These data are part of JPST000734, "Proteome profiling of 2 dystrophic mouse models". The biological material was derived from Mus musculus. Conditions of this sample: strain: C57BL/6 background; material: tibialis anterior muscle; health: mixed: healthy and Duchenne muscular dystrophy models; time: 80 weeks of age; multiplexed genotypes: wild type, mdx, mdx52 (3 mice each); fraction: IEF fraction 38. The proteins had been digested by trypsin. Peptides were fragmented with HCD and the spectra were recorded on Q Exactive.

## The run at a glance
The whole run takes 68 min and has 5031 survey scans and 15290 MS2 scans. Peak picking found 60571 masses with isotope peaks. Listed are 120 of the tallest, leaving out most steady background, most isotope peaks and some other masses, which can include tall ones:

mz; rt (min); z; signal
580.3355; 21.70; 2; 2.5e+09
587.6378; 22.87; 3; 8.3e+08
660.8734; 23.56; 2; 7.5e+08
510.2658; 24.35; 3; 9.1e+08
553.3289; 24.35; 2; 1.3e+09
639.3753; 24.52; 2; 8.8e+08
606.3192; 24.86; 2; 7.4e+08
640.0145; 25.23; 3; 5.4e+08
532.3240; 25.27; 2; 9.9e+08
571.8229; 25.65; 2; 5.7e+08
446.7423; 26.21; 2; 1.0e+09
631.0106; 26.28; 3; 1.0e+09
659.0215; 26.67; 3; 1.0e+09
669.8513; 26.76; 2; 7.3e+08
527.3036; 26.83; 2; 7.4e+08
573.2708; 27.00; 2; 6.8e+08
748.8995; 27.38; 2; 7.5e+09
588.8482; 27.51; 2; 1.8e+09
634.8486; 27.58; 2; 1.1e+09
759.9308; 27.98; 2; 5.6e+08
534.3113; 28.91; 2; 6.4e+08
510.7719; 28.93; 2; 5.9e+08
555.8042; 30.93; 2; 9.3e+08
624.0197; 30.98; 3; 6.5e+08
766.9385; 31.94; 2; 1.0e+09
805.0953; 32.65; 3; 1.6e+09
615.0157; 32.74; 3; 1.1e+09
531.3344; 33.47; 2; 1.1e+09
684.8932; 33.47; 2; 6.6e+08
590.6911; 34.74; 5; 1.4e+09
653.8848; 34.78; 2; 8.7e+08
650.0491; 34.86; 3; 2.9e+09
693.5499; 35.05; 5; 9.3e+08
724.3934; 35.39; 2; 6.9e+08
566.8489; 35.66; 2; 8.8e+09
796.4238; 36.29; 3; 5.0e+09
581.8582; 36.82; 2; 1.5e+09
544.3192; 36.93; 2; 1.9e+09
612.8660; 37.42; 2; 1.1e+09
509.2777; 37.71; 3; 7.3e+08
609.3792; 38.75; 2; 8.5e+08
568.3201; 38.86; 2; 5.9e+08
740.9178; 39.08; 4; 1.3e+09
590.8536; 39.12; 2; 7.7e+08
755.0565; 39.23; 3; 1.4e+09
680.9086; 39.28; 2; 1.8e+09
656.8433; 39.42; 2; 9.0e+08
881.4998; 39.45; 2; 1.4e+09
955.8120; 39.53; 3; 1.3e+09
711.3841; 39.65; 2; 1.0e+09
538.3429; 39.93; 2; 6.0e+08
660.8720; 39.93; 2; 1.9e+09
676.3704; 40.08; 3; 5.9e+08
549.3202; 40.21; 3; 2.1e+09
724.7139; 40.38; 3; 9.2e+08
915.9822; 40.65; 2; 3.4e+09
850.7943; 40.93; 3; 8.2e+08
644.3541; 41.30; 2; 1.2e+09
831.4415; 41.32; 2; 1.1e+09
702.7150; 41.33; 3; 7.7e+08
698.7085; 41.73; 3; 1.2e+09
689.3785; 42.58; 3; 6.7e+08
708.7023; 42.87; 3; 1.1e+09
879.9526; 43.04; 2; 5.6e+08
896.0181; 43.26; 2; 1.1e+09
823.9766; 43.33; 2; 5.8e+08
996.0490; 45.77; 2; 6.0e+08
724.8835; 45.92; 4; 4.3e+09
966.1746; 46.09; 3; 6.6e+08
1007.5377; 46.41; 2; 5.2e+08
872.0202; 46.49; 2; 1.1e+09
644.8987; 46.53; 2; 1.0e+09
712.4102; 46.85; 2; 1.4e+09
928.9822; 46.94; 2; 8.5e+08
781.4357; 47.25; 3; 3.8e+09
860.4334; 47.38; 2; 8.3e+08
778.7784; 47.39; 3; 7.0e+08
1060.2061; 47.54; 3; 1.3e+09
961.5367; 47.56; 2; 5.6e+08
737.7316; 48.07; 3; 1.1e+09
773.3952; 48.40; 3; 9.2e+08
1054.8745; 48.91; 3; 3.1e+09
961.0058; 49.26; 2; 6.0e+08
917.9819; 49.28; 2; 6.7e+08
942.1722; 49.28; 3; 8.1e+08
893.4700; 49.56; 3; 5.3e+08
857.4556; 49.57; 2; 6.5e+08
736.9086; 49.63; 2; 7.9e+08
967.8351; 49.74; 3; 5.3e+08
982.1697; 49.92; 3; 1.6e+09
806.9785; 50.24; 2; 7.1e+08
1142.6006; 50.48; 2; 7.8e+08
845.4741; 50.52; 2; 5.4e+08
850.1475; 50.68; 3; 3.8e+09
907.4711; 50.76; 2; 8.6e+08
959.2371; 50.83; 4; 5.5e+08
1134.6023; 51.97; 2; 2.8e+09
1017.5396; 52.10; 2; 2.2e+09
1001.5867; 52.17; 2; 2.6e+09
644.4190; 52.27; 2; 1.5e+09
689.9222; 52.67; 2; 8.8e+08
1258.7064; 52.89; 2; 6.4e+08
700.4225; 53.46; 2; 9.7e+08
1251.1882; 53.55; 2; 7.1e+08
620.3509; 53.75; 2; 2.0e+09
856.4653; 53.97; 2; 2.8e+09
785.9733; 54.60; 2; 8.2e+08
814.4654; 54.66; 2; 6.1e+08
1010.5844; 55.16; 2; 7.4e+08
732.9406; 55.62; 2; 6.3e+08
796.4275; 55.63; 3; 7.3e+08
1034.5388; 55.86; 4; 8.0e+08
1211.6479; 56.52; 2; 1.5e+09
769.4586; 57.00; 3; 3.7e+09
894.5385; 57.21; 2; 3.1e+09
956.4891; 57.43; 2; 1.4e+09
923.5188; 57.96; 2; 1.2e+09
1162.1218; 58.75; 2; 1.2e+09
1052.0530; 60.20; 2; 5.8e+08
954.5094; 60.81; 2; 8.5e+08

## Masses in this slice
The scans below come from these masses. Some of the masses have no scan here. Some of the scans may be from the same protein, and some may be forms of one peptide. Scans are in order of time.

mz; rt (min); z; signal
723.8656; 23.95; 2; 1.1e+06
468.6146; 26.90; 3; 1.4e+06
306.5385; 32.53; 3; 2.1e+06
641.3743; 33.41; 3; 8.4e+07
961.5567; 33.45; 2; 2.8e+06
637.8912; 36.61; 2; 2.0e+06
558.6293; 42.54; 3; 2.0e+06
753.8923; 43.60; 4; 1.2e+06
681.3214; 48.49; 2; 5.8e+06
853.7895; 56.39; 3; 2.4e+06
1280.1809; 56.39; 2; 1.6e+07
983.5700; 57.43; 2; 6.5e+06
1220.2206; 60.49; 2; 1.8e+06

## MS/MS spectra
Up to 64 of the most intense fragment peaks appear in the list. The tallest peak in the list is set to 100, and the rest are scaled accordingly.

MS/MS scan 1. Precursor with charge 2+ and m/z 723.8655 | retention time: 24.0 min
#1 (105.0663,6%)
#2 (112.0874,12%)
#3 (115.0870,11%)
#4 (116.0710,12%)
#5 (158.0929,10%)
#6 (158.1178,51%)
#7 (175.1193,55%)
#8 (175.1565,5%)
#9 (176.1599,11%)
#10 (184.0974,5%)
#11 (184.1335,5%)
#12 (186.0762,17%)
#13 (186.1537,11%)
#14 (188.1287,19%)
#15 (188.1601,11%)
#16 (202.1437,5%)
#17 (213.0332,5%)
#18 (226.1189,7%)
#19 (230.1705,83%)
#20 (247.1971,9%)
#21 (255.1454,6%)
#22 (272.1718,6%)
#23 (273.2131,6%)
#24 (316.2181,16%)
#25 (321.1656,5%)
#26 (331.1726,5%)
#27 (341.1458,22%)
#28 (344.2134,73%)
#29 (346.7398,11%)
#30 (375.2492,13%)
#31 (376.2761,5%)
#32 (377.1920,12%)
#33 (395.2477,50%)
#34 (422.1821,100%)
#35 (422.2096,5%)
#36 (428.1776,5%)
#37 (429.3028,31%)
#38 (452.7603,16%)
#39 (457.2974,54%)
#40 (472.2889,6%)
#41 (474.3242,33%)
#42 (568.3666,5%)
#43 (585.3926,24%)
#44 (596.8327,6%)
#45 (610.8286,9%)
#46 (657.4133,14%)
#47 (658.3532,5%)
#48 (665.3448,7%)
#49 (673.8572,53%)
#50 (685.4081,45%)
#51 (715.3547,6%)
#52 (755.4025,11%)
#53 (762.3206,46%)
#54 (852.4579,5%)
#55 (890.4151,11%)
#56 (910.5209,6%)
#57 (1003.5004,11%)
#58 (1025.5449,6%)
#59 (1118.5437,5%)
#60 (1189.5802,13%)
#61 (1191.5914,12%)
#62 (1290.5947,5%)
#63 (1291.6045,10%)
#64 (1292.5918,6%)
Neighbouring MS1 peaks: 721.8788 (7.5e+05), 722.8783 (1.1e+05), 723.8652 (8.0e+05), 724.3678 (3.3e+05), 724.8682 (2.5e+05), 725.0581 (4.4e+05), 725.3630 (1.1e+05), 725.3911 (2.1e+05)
Proposed peptides:
  (tmt)-NLK(succ)PQDSC(cam)R (90%)
From: Obscurin (Obscn, A2AAJ9)
Peak annotations:
  422.1821 y(3)
  230.1705 intact tag
  344.2134 b(1)
  175.1193 y(1)
  457.2974 b(2)
  762.3206 y(6)
  685.4081 b(3)
  429.3028 a(2)
  341.1458 int PQD
  316.2181 a(1)
  657.4133 a(3)
  112.0874 imm(R-NH3)
  158.0929 y(1)-NH3
  226.1189 int PQ
  715.3547 p-NH3++
  1025.5449 b(6)
  910.5209 b(5)
  428.1776 int PQDS

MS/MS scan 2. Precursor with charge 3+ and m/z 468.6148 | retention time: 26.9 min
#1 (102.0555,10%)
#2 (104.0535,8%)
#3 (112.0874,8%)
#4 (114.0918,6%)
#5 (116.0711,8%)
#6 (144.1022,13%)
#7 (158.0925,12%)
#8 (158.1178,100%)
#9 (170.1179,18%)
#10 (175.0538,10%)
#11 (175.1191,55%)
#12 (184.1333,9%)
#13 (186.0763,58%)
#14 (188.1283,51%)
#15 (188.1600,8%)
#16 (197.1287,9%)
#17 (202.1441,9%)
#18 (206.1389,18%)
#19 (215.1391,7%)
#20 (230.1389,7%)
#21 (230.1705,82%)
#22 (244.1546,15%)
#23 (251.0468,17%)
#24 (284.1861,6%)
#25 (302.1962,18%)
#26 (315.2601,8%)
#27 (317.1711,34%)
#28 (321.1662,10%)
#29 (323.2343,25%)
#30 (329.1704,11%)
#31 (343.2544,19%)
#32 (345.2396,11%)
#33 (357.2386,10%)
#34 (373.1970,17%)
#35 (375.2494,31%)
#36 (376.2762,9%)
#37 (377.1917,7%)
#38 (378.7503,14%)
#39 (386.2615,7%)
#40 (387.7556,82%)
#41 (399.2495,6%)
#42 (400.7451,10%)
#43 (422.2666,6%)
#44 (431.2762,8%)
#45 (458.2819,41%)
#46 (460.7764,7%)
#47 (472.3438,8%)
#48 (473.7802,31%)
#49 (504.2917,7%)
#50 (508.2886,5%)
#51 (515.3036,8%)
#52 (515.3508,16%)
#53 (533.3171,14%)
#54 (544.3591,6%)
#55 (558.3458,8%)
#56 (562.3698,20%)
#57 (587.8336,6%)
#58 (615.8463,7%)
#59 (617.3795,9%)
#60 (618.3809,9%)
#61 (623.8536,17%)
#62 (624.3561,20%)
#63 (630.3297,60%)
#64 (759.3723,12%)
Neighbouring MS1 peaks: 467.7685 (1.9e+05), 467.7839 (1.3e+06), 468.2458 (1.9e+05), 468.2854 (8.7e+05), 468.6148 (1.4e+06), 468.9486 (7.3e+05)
Proposed peptides:
  (tmt)-LDGN(deam)EIK(tmt)R (99%)
From: Fibromodulin (Fmod, P50608)
Peak annotations:
  387.7556 y(4)++
  230.1705 intact tag
  630.3297 b(4)
  175.1191 y(1)
  458.2819 b(2)
  473.7802 y(6)++
  323.2343 y(3)++
  343.2544 b(1)
  515.3508 y(2)-NH3
  378.7503 y(4)-H2O++
  759.3723 b(5)
  158.0925 y(1)-NH3
  102.0555 imm(E)
  112.0874 imm(R-NH3)
  315.2601 a(1)
  515.3036 b(3)

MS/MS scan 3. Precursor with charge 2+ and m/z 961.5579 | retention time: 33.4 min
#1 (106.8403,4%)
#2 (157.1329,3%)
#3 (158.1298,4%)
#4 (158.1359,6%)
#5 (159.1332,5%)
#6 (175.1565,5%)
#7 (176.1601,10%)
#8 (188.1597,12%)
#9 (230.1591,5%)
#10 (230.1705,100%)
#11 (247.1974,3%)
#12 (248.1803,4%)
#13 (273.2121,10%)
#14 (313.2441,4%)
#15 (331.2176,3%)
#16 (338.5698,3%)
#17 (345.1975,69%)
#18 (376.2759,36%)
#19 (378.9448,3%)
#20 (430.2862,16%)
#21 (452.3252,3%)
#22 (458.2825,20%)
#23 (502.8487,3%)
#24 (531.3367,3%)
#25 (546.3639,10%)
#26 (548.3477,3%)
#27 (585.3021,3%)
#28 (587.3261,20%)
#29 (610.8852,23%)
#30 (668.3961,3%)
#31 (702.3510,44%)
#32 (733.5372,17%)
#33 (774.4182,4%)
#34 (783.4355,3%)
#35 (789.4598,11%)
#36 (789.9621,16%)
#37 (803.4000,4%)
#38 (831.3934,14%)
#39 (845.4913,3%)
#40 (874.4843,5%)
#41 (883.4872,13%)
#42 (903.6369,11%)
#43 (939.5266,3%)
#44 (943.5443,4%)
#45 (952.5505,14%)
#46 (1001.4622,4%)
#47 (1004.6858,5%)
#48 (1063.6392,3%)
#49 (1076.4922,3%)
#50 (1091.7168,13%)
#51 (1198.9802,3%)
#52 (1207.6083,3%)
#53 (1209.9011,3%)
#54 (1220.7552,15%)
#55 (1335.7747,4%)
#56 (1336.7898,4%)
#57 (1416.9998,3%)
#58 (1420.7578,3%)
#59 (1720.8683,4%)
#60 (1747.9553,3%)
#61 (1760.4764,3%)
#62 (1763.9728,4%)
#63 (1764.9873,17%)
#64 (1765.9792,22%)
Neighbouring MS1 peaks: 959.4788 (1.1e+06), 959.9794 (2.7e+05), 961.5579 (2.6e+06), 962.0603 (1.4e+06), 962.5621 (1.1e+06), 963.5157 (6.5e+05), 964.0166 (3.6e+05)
Proposed peptides:
  (tmt)-DIEDESTGLK(tmt)K(tmt) (99%)
From: Leukocyte elastase inhibitor A (Serpinb1a, Q9D154) (or a close relative)
Peak annotations:
  230.1705 intact tag
  345.1975 b(1)
  702.3510 b(4)
  376.2759 y(1)
  610.8852 y(7)++
  587.3261 b(3)
  458.2825 b(2)
  733.5372 y(2)
  789.9621 y(10)++ isotope
  430.2862 a(2)
  1220.7552 y(7)
  831.3934 b(5)
  952.5505 p-H2O++
  1091.7168 y(6)
  903.6369 y(4)
  789.4598 y(10)++
  546.3639 y(6)++
  1004.6858 y(5)
  1001.4622 b(7)-H2O
  803.4000 a(5)
  1335.7747 y(8)
  668.3961 y(8)++
  1076.4922 b(8)
  502.8487 y(5)++

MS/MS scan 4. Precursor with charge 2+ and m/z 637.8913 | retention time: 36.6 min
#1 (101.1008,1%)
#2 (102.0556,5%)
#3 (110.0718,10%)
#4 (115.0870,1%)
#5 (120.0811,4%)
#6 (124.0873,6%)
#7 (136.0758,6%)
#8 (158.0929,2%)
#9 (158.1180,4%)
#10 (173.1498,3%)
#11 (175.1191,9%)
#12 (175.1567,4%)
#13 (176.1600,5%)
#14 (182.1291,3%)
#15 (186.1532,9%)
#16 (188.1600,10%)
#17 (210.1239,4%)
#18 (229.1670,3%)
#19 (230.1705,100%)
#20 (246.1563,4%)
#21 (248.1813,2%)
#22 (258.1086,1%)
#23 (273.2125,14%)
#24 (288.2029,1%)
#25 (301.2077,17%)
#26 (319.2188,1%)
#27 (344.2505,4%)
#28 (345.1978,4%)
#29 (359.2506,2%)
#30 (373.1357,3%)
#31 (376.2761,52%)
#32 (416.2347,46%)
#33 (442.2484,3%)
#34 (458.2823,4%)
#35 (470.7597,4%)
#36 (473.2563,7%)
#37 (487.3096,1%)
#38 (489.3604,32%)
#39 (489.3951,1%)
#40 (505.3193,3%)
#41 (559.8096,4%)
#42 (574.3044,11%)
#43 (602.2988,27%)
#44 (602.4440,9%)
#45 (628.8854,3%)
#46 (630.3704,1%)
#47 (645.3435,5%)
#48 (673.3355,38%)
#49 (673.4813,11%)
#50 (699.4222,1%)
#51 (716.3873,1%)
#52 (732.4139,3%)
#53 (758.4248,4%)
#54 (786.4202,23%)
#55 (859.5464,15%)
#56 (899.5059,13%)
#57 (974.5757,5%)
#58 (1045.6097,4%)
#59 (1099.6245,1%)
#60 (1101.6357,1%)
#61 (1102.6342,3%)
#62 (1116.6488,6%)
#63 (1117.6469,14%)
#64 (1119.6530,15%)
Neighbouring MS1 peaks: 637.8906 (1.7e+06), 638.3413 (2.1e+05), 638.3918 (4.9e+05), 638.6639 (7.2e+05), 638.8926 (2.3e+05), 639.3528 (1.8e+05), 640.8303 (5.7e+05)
Proposed peptides:
  (tmt)-ADGEAILK(tmt) (99%)
From: Spermine synthase (Sms, P97355)
Peak annotations:
  230.1705 intact tag
  376.2761 y(1)
  416.2347 b(2)
  673.3355 b(5)
  489.3604 y(2)
  602.2988 b(4)
  786.4202 b(6)
  301.2077 b(1)
  859.5464 y(6)
  273.2125 a(1)
  899.5059 b(7)
  574.3044 a(4)
  673.4813 y(4)
  602.4440 y(3)
  473.2563 b(3)
  974.5757 y(7)
  645.3435 a(5)
  102.0556 imm(E)
  758.4248 a(6)
  373.1357 int DGEA
  628.8854 p-H2O++
  359.2506 y(1)-NH3
  258.1086 int GEA

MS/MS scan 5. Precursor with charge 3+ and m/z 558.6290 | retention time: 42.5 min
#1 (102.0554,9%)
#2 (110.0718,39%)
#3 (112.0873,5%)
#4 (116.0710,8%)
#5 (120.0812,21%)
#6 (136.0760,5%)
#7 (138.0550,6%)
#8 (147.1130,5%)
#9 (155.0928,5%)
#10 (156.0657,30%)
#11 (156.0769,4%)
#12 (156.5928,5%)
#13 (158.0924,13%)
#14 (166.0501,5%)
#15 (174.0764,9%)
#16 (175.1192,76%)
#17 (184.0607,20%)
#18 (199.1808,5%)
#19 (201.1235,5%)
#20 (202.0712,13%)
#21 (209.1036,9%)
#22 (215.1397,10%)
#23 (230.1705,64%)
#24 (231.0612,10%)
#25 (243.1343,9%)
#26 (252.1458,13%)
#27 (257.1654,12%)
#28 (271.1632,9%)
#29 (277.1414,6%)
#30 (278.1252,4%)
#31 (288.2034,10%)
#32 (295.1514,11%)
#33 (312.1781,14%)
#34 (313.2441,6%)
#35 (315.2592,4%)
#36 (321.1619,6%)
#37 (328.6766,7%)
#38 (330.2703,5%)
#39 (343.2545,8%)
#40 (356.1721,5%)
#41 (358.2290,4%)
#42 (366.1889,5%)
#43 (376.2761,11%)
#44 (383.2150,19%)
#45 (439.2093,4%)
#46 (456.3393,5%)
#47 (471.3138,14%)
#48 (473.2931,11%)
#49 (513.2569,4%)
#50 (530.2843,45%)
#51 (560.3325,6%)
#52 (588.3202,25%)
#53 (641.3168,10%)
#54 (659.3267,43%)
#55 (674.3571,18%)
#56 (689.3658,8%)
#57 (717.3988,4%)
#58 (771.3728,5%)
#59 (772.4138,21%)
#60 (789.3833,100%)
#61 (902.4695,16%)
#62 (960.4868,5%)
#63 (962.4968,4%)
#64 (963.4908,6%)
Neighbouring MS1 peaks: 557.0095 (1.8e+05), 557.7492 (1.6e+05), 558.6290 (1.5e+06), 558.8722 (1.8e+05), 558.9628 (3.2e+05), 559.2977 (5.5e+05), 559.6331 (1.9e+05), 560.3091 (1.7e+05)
Proposed peptides:
  (tmt)-TK(succ)DDIIEFAHR (90%)
From: Protein disulfide-isomerase TMX3 (Tmx3, Q8BXZ1)
Peak annotations:
  789.3833 b(4)
  175.1192 y(1)
  230.1705 intact tag
  530.2843 y(4)
  659.3267 y(5)
  110.0718 imm(H)
  772.4138 y(6)
  120.0812 imm(F)
  383.2150 y(3)
  674.3571 b(3)
  902.4695 b(5)
  312.1781 y(2)
  158.0924 y(1)-NH3
  295.1514 y(2)-NH3
  641.3168 y(5)-H2O
  215.1397 int IE-CO
  231.0612 int DD
  271.1632 b(2)-H2O++
  209.1036 int AH
  243.1343 int IE
  102.0554 imm(E)
  328.6766 b(3)-H2O++
  321.1619 y(5)-H2O++
  366.1889 y(3)-NH3
  771.3728 b(4)-H2O
  112.0873 imm(R-NH3)
  356.1721 int FAH
  156.5928 y(2)++
  513.2569 y(4)-NH3

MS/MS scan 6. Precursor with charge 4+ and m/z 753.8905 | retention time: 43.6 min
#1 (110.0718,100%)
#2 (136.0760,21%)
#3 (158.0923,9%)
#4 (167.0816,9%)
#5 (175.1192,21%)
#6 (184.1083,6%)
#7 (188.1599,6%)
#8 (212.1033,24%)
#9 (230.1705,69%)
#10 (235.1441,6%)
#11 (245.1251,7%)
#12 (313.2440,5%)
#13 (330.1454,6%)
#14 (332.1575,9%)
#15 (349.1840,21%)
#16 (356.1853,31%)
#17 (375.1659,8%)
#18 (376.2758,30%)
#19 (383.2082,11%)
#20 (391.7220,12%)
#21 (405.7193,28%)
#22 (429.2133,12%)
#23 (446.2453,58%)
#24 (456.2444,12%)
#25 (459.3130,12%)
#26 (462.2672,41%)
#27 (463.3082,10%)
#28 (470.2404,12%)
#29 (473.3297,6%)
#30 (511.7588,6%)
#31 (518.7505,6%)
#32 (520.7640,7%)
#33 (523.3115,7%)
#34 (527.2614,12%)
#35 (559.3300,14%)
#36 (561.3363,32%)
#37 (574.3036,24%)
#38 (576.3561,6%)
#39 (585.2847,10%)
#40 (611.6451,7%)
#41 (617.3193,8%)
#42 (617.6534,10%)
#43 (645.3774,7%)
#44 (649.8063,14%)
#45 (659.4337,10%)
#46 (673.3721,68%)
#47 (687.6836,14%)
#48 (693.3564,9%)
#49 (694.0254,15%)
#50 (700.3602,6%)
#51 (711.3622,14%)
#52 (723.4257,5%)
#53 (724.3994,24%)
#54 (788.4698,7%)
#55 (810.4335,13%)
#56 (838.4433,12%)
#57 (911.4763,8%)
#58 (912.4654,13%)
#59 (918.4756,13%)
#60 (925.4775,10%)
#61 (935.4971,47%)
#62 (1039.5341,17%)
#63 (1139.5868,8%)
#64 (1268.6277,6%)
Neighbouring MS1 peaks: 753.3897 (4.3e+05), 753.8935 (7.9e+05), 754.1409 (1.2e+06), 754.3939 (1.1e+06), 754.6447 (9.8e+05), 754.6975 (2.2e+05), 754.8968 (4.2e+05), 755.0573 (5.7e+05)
Proposed peptides:
  (tmt)-TDLNHENLK(tmt)GGD(-h2o)DLDPNYVLSSR (40%)
  (tmt)-TDLNHENLK(tmt)GGDD(-h2o)LDPNYVLSSR (40%)
Positional isomers that this scan does not fully resolve.
From: Creatine kinase M-type (Ckm, P07310)
Peak annotations (top candidate):
  110.0718 imm(H)
  230.1705 intact tag
  673.3721 b(4)
  446.2453 b(2)
  935.4971 y(8)
  462.2672 y(4)
  561.3363 y(5)
  405.7193 b(5)++
  212.1033 int PN
  724.3994 y(6)
  175.1192 y(1)
  136.0760 imm(Y)
  349.1840 y(3)
  1039.5341 b(15)++
  559.3300 b(3)
  810.4335 b(5)
  918.4756 y(8)-NH3
  470.2404 b(6)++
  527.2614 b(7)++
  838.4433 y(7)
  617.6534 b(13)+++ isotope
  925.4775 b(13)++
  693.3564 b(15)+++
  332.1575 y(3)-NH3
  158.0923 y(1)-NH3
  617.3193 b(13)+++
  375.1659 int PNY
  245.1251 y(2)-NH3
  645.3774 a(4)
  184.1083 int PN-CO
  518.7505 b(7)-NH3++

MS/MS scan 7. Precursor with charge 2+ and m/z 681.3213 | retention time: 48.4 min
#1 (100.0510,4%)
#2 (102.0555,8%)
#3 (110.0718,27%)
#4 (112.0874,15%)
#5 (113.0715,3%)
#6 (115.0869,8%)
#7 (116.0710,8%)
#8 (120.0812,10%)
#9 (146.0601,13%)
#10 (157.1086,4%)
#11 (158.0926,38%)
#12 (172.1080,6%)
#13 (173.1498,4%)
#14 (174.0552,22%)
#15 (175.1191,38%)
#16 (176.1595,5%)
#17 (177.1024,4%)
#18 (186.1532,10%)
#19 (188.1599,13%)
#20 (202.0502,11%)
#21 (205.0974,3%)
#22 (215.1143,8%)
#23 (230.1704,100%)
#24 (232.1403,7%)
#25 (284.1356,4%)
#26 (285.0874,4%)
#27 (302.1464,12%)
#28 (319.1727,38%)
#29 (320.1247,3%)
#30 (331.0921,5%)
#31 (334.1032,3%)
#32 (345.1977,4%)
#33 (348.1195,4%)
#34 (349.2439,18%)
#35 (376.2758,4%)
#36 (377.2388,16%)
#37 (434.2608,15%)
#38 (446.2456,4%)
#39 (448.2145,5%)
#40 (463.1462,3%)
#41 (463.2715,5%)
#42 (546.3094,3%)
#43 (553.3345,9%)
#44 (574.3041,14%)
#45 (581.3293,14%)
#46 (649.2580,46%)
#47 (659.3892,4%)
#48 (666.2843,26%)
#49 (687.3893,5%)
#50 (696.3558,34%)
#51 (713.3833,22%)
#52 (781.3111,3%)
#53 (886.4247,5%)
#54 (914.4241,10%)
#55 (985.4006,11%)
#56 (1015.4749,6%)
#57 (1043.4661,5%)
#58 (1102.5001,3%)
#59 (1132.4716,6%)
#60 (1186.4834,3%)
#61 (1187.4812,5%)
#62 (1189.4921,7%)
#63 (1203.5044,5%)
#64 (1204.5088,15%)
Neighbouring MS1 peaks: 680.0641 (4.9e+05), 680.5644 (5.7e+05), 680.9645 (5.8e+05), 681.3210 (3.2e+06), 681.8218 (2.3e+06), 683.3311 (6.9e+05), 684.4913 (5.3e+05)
Proposed peptides:
  (tmt)-FGFDW(diox)ESGR (90%)
From: Ubiquitin carboxyl-terminal hydrolase 24 (Usp24, B1AY13)
Peak annotations:
  230.1704 intact tag
  649.2580 y(5)-NH3
  319.1727 y(3)
  158.0926 y(1)-NH3
  175.1191 y(1)
  696.3558 b(4)
  666.2843 y(5)
  349.2439 a(1)
  377.2388 b(1)
  434.2608 b(2)
  112.0874 imm(R-NH3)
  581.3293 b(3)
  302.1464 y(3)-NH3
  985.4006 y(8)
  120.0812 imm(F)
  914.4241 b(5)
  553.3345 a(3)
  215.1143 y(2)-NH3
  102.0555 imm(E)
  232.1403 y(2)
  1015.4749 a(6)
  1043.4661 b(6)
  886.4247 a(5)
  448.2145 y(4)
  157.1086 y(1)-H2O
  348.1195 int W(diox)E
  177.1024 int GF-CO
  781.3111 y(6)
  463.1462 int DW(diox)E
  320.1247 int GFD
  205.0974 int GF
  334.1032 int DW(diox)

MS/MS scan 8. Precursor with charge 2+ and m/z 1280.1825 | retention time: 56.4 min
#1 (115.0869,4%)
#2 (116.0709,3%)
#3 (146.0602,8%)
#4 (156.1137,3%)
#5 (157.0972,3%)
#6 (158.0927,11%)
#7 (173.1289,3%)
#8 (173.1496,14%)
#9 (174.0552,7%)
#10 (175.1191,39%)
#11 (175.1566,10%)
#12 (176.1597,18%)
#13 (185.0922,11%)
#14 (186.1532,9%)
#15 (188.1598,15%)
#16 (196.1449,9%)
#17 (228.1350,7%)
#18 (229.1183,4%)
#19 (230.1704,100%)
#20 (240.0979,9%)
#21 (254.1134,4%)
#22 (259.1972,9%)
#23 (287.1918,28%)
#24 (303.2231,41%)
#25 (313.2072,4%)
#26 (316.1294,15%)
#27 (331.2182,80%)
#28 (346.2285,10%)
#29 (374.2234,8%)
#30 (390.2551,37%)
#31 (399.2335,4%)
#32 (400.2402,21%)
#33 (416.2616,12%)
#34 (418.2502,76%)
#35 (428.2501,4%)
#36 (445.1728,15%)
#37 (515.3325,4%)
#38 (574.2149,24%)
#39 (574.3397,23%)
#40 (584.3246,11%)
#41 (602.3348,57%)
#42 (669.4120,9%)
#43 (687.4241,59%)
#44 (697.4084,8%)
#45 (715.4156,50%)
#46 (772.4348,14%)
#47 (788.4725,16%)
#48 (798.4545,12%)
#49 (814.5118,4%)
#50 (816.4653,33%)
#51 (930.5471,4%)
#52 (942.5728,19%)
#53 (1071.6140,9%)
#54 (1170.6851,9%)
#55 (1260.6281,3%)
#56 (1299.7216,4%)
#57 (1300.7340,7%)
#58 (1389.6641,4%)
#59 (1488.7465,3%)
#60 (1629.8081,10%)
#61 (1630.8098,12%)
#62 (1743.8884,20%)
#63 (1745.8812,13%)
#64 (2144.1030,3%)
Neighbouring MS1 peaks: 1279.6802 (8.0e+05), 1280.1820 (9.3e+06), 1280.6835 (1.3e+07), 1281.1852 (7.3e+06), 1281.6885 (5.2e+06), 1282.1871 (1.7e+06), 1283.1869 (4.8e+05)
Proposed peptides:
  (tmt)-TSPSLTPW(diox)EEVEQVSLVQIR (85%)
From: Obscurin (Obscn, A2AAJ9)
Peak annotations:
  230.1704 intact tag
  331.2182 b(1)
  418.2502 b(2)
  687.4241 a(5)
  602.3348 b(4)
  715.4156 b(5)
  303.2231 a(1)
  175.1191 y(1)
  390.2551 a(2)
  816.4653 b(6)
  574.2149 int PW(diox)EE
  574.3397 a(4)
  400.2402 b(2)-H2O
  1743.8884 y(14)
  942.5728 y(8)
  788.4725 a(6)
  445.1728 int PW(diox)E
  316.1294 int PW(diox)
  798.4545 b(6)-H2O
  416.2616 y(3)
  1630.8098 y(13)-NH3 isotope
  158.0927 y(1)-NH3
  185.0922 int SP
  584.3246 b(4)-H2O
  1629.8081 y(13)-NH3
  1071.6140 y(9)
  1170.6851 y(10)
  697.4084 b(5)-H2O
  228.1350 int QV
  515.3325 y(4)
  399.2335 y(3)-NH3
  229.1183 int EV
  1389.6641 b(10)
  1299.7216 y(11)
  814.5118 y(7)
  428.2501 int QVSL
  1488.7465 b(11)
  157.0972 int SP-CO
  1260.6281 b(9)
  2144.1030 b(17)

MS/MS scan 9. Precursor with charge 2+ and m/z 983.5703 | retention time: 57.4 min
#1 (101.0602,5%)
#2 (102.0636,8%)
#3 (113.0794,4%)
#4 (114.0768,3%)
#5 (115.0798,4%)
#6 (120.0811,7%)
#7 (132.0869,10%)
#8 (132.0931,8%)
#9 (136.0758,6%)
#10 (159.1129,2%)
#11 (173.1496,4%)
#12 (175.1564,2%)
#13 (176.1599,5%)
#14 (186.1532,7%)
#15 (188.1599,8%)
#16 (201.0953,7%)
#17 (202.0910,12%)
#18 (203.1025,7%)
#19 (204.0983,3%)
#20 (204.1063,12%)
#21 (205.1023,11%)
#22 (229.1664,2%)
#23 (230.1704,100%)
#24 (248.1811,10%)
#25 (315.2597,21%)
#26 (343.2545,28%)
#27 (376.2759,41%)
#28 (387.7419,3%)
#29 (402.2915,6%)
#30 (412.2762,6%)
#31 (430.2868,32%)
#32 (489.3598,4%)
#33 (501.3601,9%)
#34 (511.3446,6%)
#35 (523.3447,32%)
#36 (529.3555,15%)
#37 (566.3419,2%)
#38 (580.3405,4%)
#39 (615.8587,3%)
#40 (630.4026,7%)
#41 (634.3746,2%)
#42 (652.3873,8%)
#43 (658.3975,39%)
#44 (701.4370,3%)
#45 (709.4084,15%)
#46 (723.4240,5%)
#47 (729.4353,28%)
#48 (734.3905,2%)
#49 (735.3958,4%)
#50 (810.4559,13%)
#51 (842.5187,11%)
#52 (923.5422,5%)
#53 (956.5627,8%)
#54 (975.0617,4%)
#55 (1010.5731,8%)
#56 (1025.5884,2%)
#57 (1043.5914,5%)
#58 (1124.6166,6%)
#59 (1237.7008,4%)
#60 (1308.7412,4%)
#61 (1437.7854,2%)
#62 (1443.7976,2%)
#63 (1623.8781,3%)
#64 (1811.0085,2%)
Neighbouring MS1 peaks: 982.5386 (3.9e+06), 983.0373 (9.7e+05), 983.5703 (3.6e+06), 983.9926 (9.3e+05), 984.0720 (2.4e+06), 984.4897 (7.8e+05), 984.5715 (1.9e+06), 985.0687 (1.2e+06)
Proposed peptides:
  (tmt)-LSVEALNSLTGEFK(tmt) (99%)
From: Creatine kinase M-type (Ckm, P07310)
Peak annotations:
  230.1704 intact tag
  376.2759 y(1)
  658.3975 b(4)
  430.2868 b(2)
  523.3447 y(2)
  343.2545 b(1)
  729.4353 b(5)
  315.2597 a(1)
  529.3555 b(3)
  709.4084 y(4)
  810.4559 y(5)
  842.5187 b(6)
  501.3601 a(3)
  956.5627 b(7)
  1010.5731 y(7)
  652.3873 y(3)
  630.4026 a(4)
  120.0811 imm(F)
  412.2762 b(2)-H2O
  1124.6166 y(8)
  511.3446 b(3)-H2O
  402.2915 a(2)
  1043.5914 b(8)
  923.5422 y(6)
  975.0617 p-NH3++
  1237.7008 y(9)
  1308.7412 y(10)
  701.4370 a(5)
  1623.8781 y(13)
  1437.7854 y(11)
  1025.5884 b(8)-H2O
  634.3746 y(3)-H2O
  1443.7976 b(12)

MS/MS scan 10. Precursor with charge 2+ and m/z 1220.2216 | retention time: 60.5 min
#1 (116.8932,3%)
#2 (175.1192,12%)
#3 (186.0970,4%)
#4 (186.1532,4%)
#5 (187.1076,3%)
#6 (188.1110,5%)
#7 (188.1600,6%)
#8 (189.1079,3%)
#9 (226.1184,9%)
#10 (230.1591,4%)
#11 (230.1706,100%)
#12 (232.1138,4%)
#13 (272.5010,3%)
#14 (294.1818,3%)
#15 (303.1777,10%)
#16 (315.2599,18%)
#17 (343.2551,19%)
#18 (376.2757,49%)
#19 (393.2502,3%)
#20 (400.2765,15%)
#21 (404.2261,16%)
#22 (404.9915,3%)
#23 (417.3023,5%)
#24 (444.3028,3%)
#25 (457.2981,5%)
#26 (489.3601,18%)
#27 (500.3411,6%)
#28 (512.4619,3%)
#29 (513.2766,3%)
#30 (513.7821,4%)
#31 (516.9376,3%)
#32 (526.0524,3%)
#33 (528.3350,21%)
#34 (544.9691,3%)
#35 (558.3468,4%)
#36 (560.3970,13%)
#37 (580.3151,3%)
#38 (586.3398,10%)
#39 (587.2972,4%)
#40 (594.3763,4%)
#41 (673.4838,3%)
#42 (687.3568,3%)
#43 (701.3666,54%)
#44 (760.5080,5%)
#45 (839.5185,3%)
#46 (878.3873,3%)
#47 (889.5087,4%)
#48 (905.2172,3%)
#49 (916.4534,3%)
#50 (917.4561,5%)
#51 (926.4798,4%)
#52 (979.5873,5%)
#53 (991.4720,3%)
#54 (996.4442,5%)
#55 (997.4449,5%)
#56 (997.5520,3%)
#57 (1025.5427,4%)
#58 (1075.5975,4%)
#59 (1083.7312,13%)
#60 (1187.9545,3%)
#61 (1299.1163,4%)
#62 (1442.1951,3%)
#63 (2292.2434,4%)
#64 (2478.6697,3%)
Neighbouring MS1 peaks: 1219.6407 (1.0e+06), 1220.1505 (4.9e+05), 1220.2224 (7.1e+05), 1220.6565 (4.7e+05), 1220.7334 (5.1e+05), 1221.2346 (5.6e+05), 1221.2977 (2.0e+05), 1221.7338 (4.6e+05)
Proposed peptides:
  (tmt)-INQ(deam)DPQVM(ox)LAPLISIALK(tmt) (95%)
From: Phosphoglucomutase-1 (Pgm1, Q9D0F9)
Peak annotations:
  230.1706 intact tag
  701.3666 b(4)
  376.2757 y(1)
  343.2551 b(1)
  489.3601 y(2)
  315.2599 a(1)
  560.3970 y(3)
  1083.7312 y(8)
  586.3398 b(3)
  457.2981 b(2)
  760.5080 y(5)
  1025.5427 b(7)
  558.3468 a(3)
  926.4798 b(6)
  997.5520 a(7)
  673.4838 y(4)

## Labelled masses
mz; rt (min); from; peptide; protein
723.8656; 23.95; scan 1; (tmt)-NLK(succ)PQDSC(cam)R; Obscn
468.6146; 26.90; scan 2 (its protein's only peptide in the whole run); (tmt)-LDGN(deam)EIK(tmt)R; Fmod (rests on one peptide)
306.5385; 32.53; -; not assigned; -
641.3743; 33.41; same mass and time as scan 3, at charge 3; (tmt)-DIEDESTGLK(tmt)K(tmt); Serpinb1a (or a close relative)
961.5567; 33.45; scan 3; (tmt)-DIEDESTGLK(tmt)K(tmt); Serpinb1a (or a close relative)
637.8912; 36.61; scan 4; (tmt)-ADGEAILK(tmt); Sms
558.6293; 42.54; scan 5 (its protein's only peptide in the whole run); (tmt)-TK(succ)DDIIEFAHR; Tmx3 (rests on one peptide)
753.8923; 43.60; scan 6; (tmt)-TDLNHENLK(tmt)GGD(-h2o)DLDPNYVLSSR (site uncertain); Ckm
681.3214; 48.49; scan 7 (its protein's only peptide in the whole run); (tmt)-FGFDW(diox)ESGR; Usp24 (rests on one peptide)
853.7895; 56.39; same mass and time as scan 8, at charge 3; (tmt)-TSPSLTPW(diox)EEVEQVSLVQIR; Obscn
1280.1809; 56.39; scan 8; (tmt)-TSPSLTPW(diox)EEVEQVSLVQIR; Obscn
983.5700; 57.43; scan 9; (tmt)-LSVEALNSLTGEFK(tmt); Ckm
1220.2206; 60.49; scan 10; (tmt)-INQ(deam)DPQVM(ox)LAPLISIALK(tmt); Pgm1

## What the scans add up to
- Scans 1 and 8: 2 peptides of Obscurin (Obscn, A2AAJ9). These scans cover residues 5349-5357 and 8181-8200 of its 8886 residues.
- Scans 6 and 9: 2 peptides of Creatine kinase M-type (Ckm, P07310). These scans cover residues 108-130 and 157-170 of its 381 residues.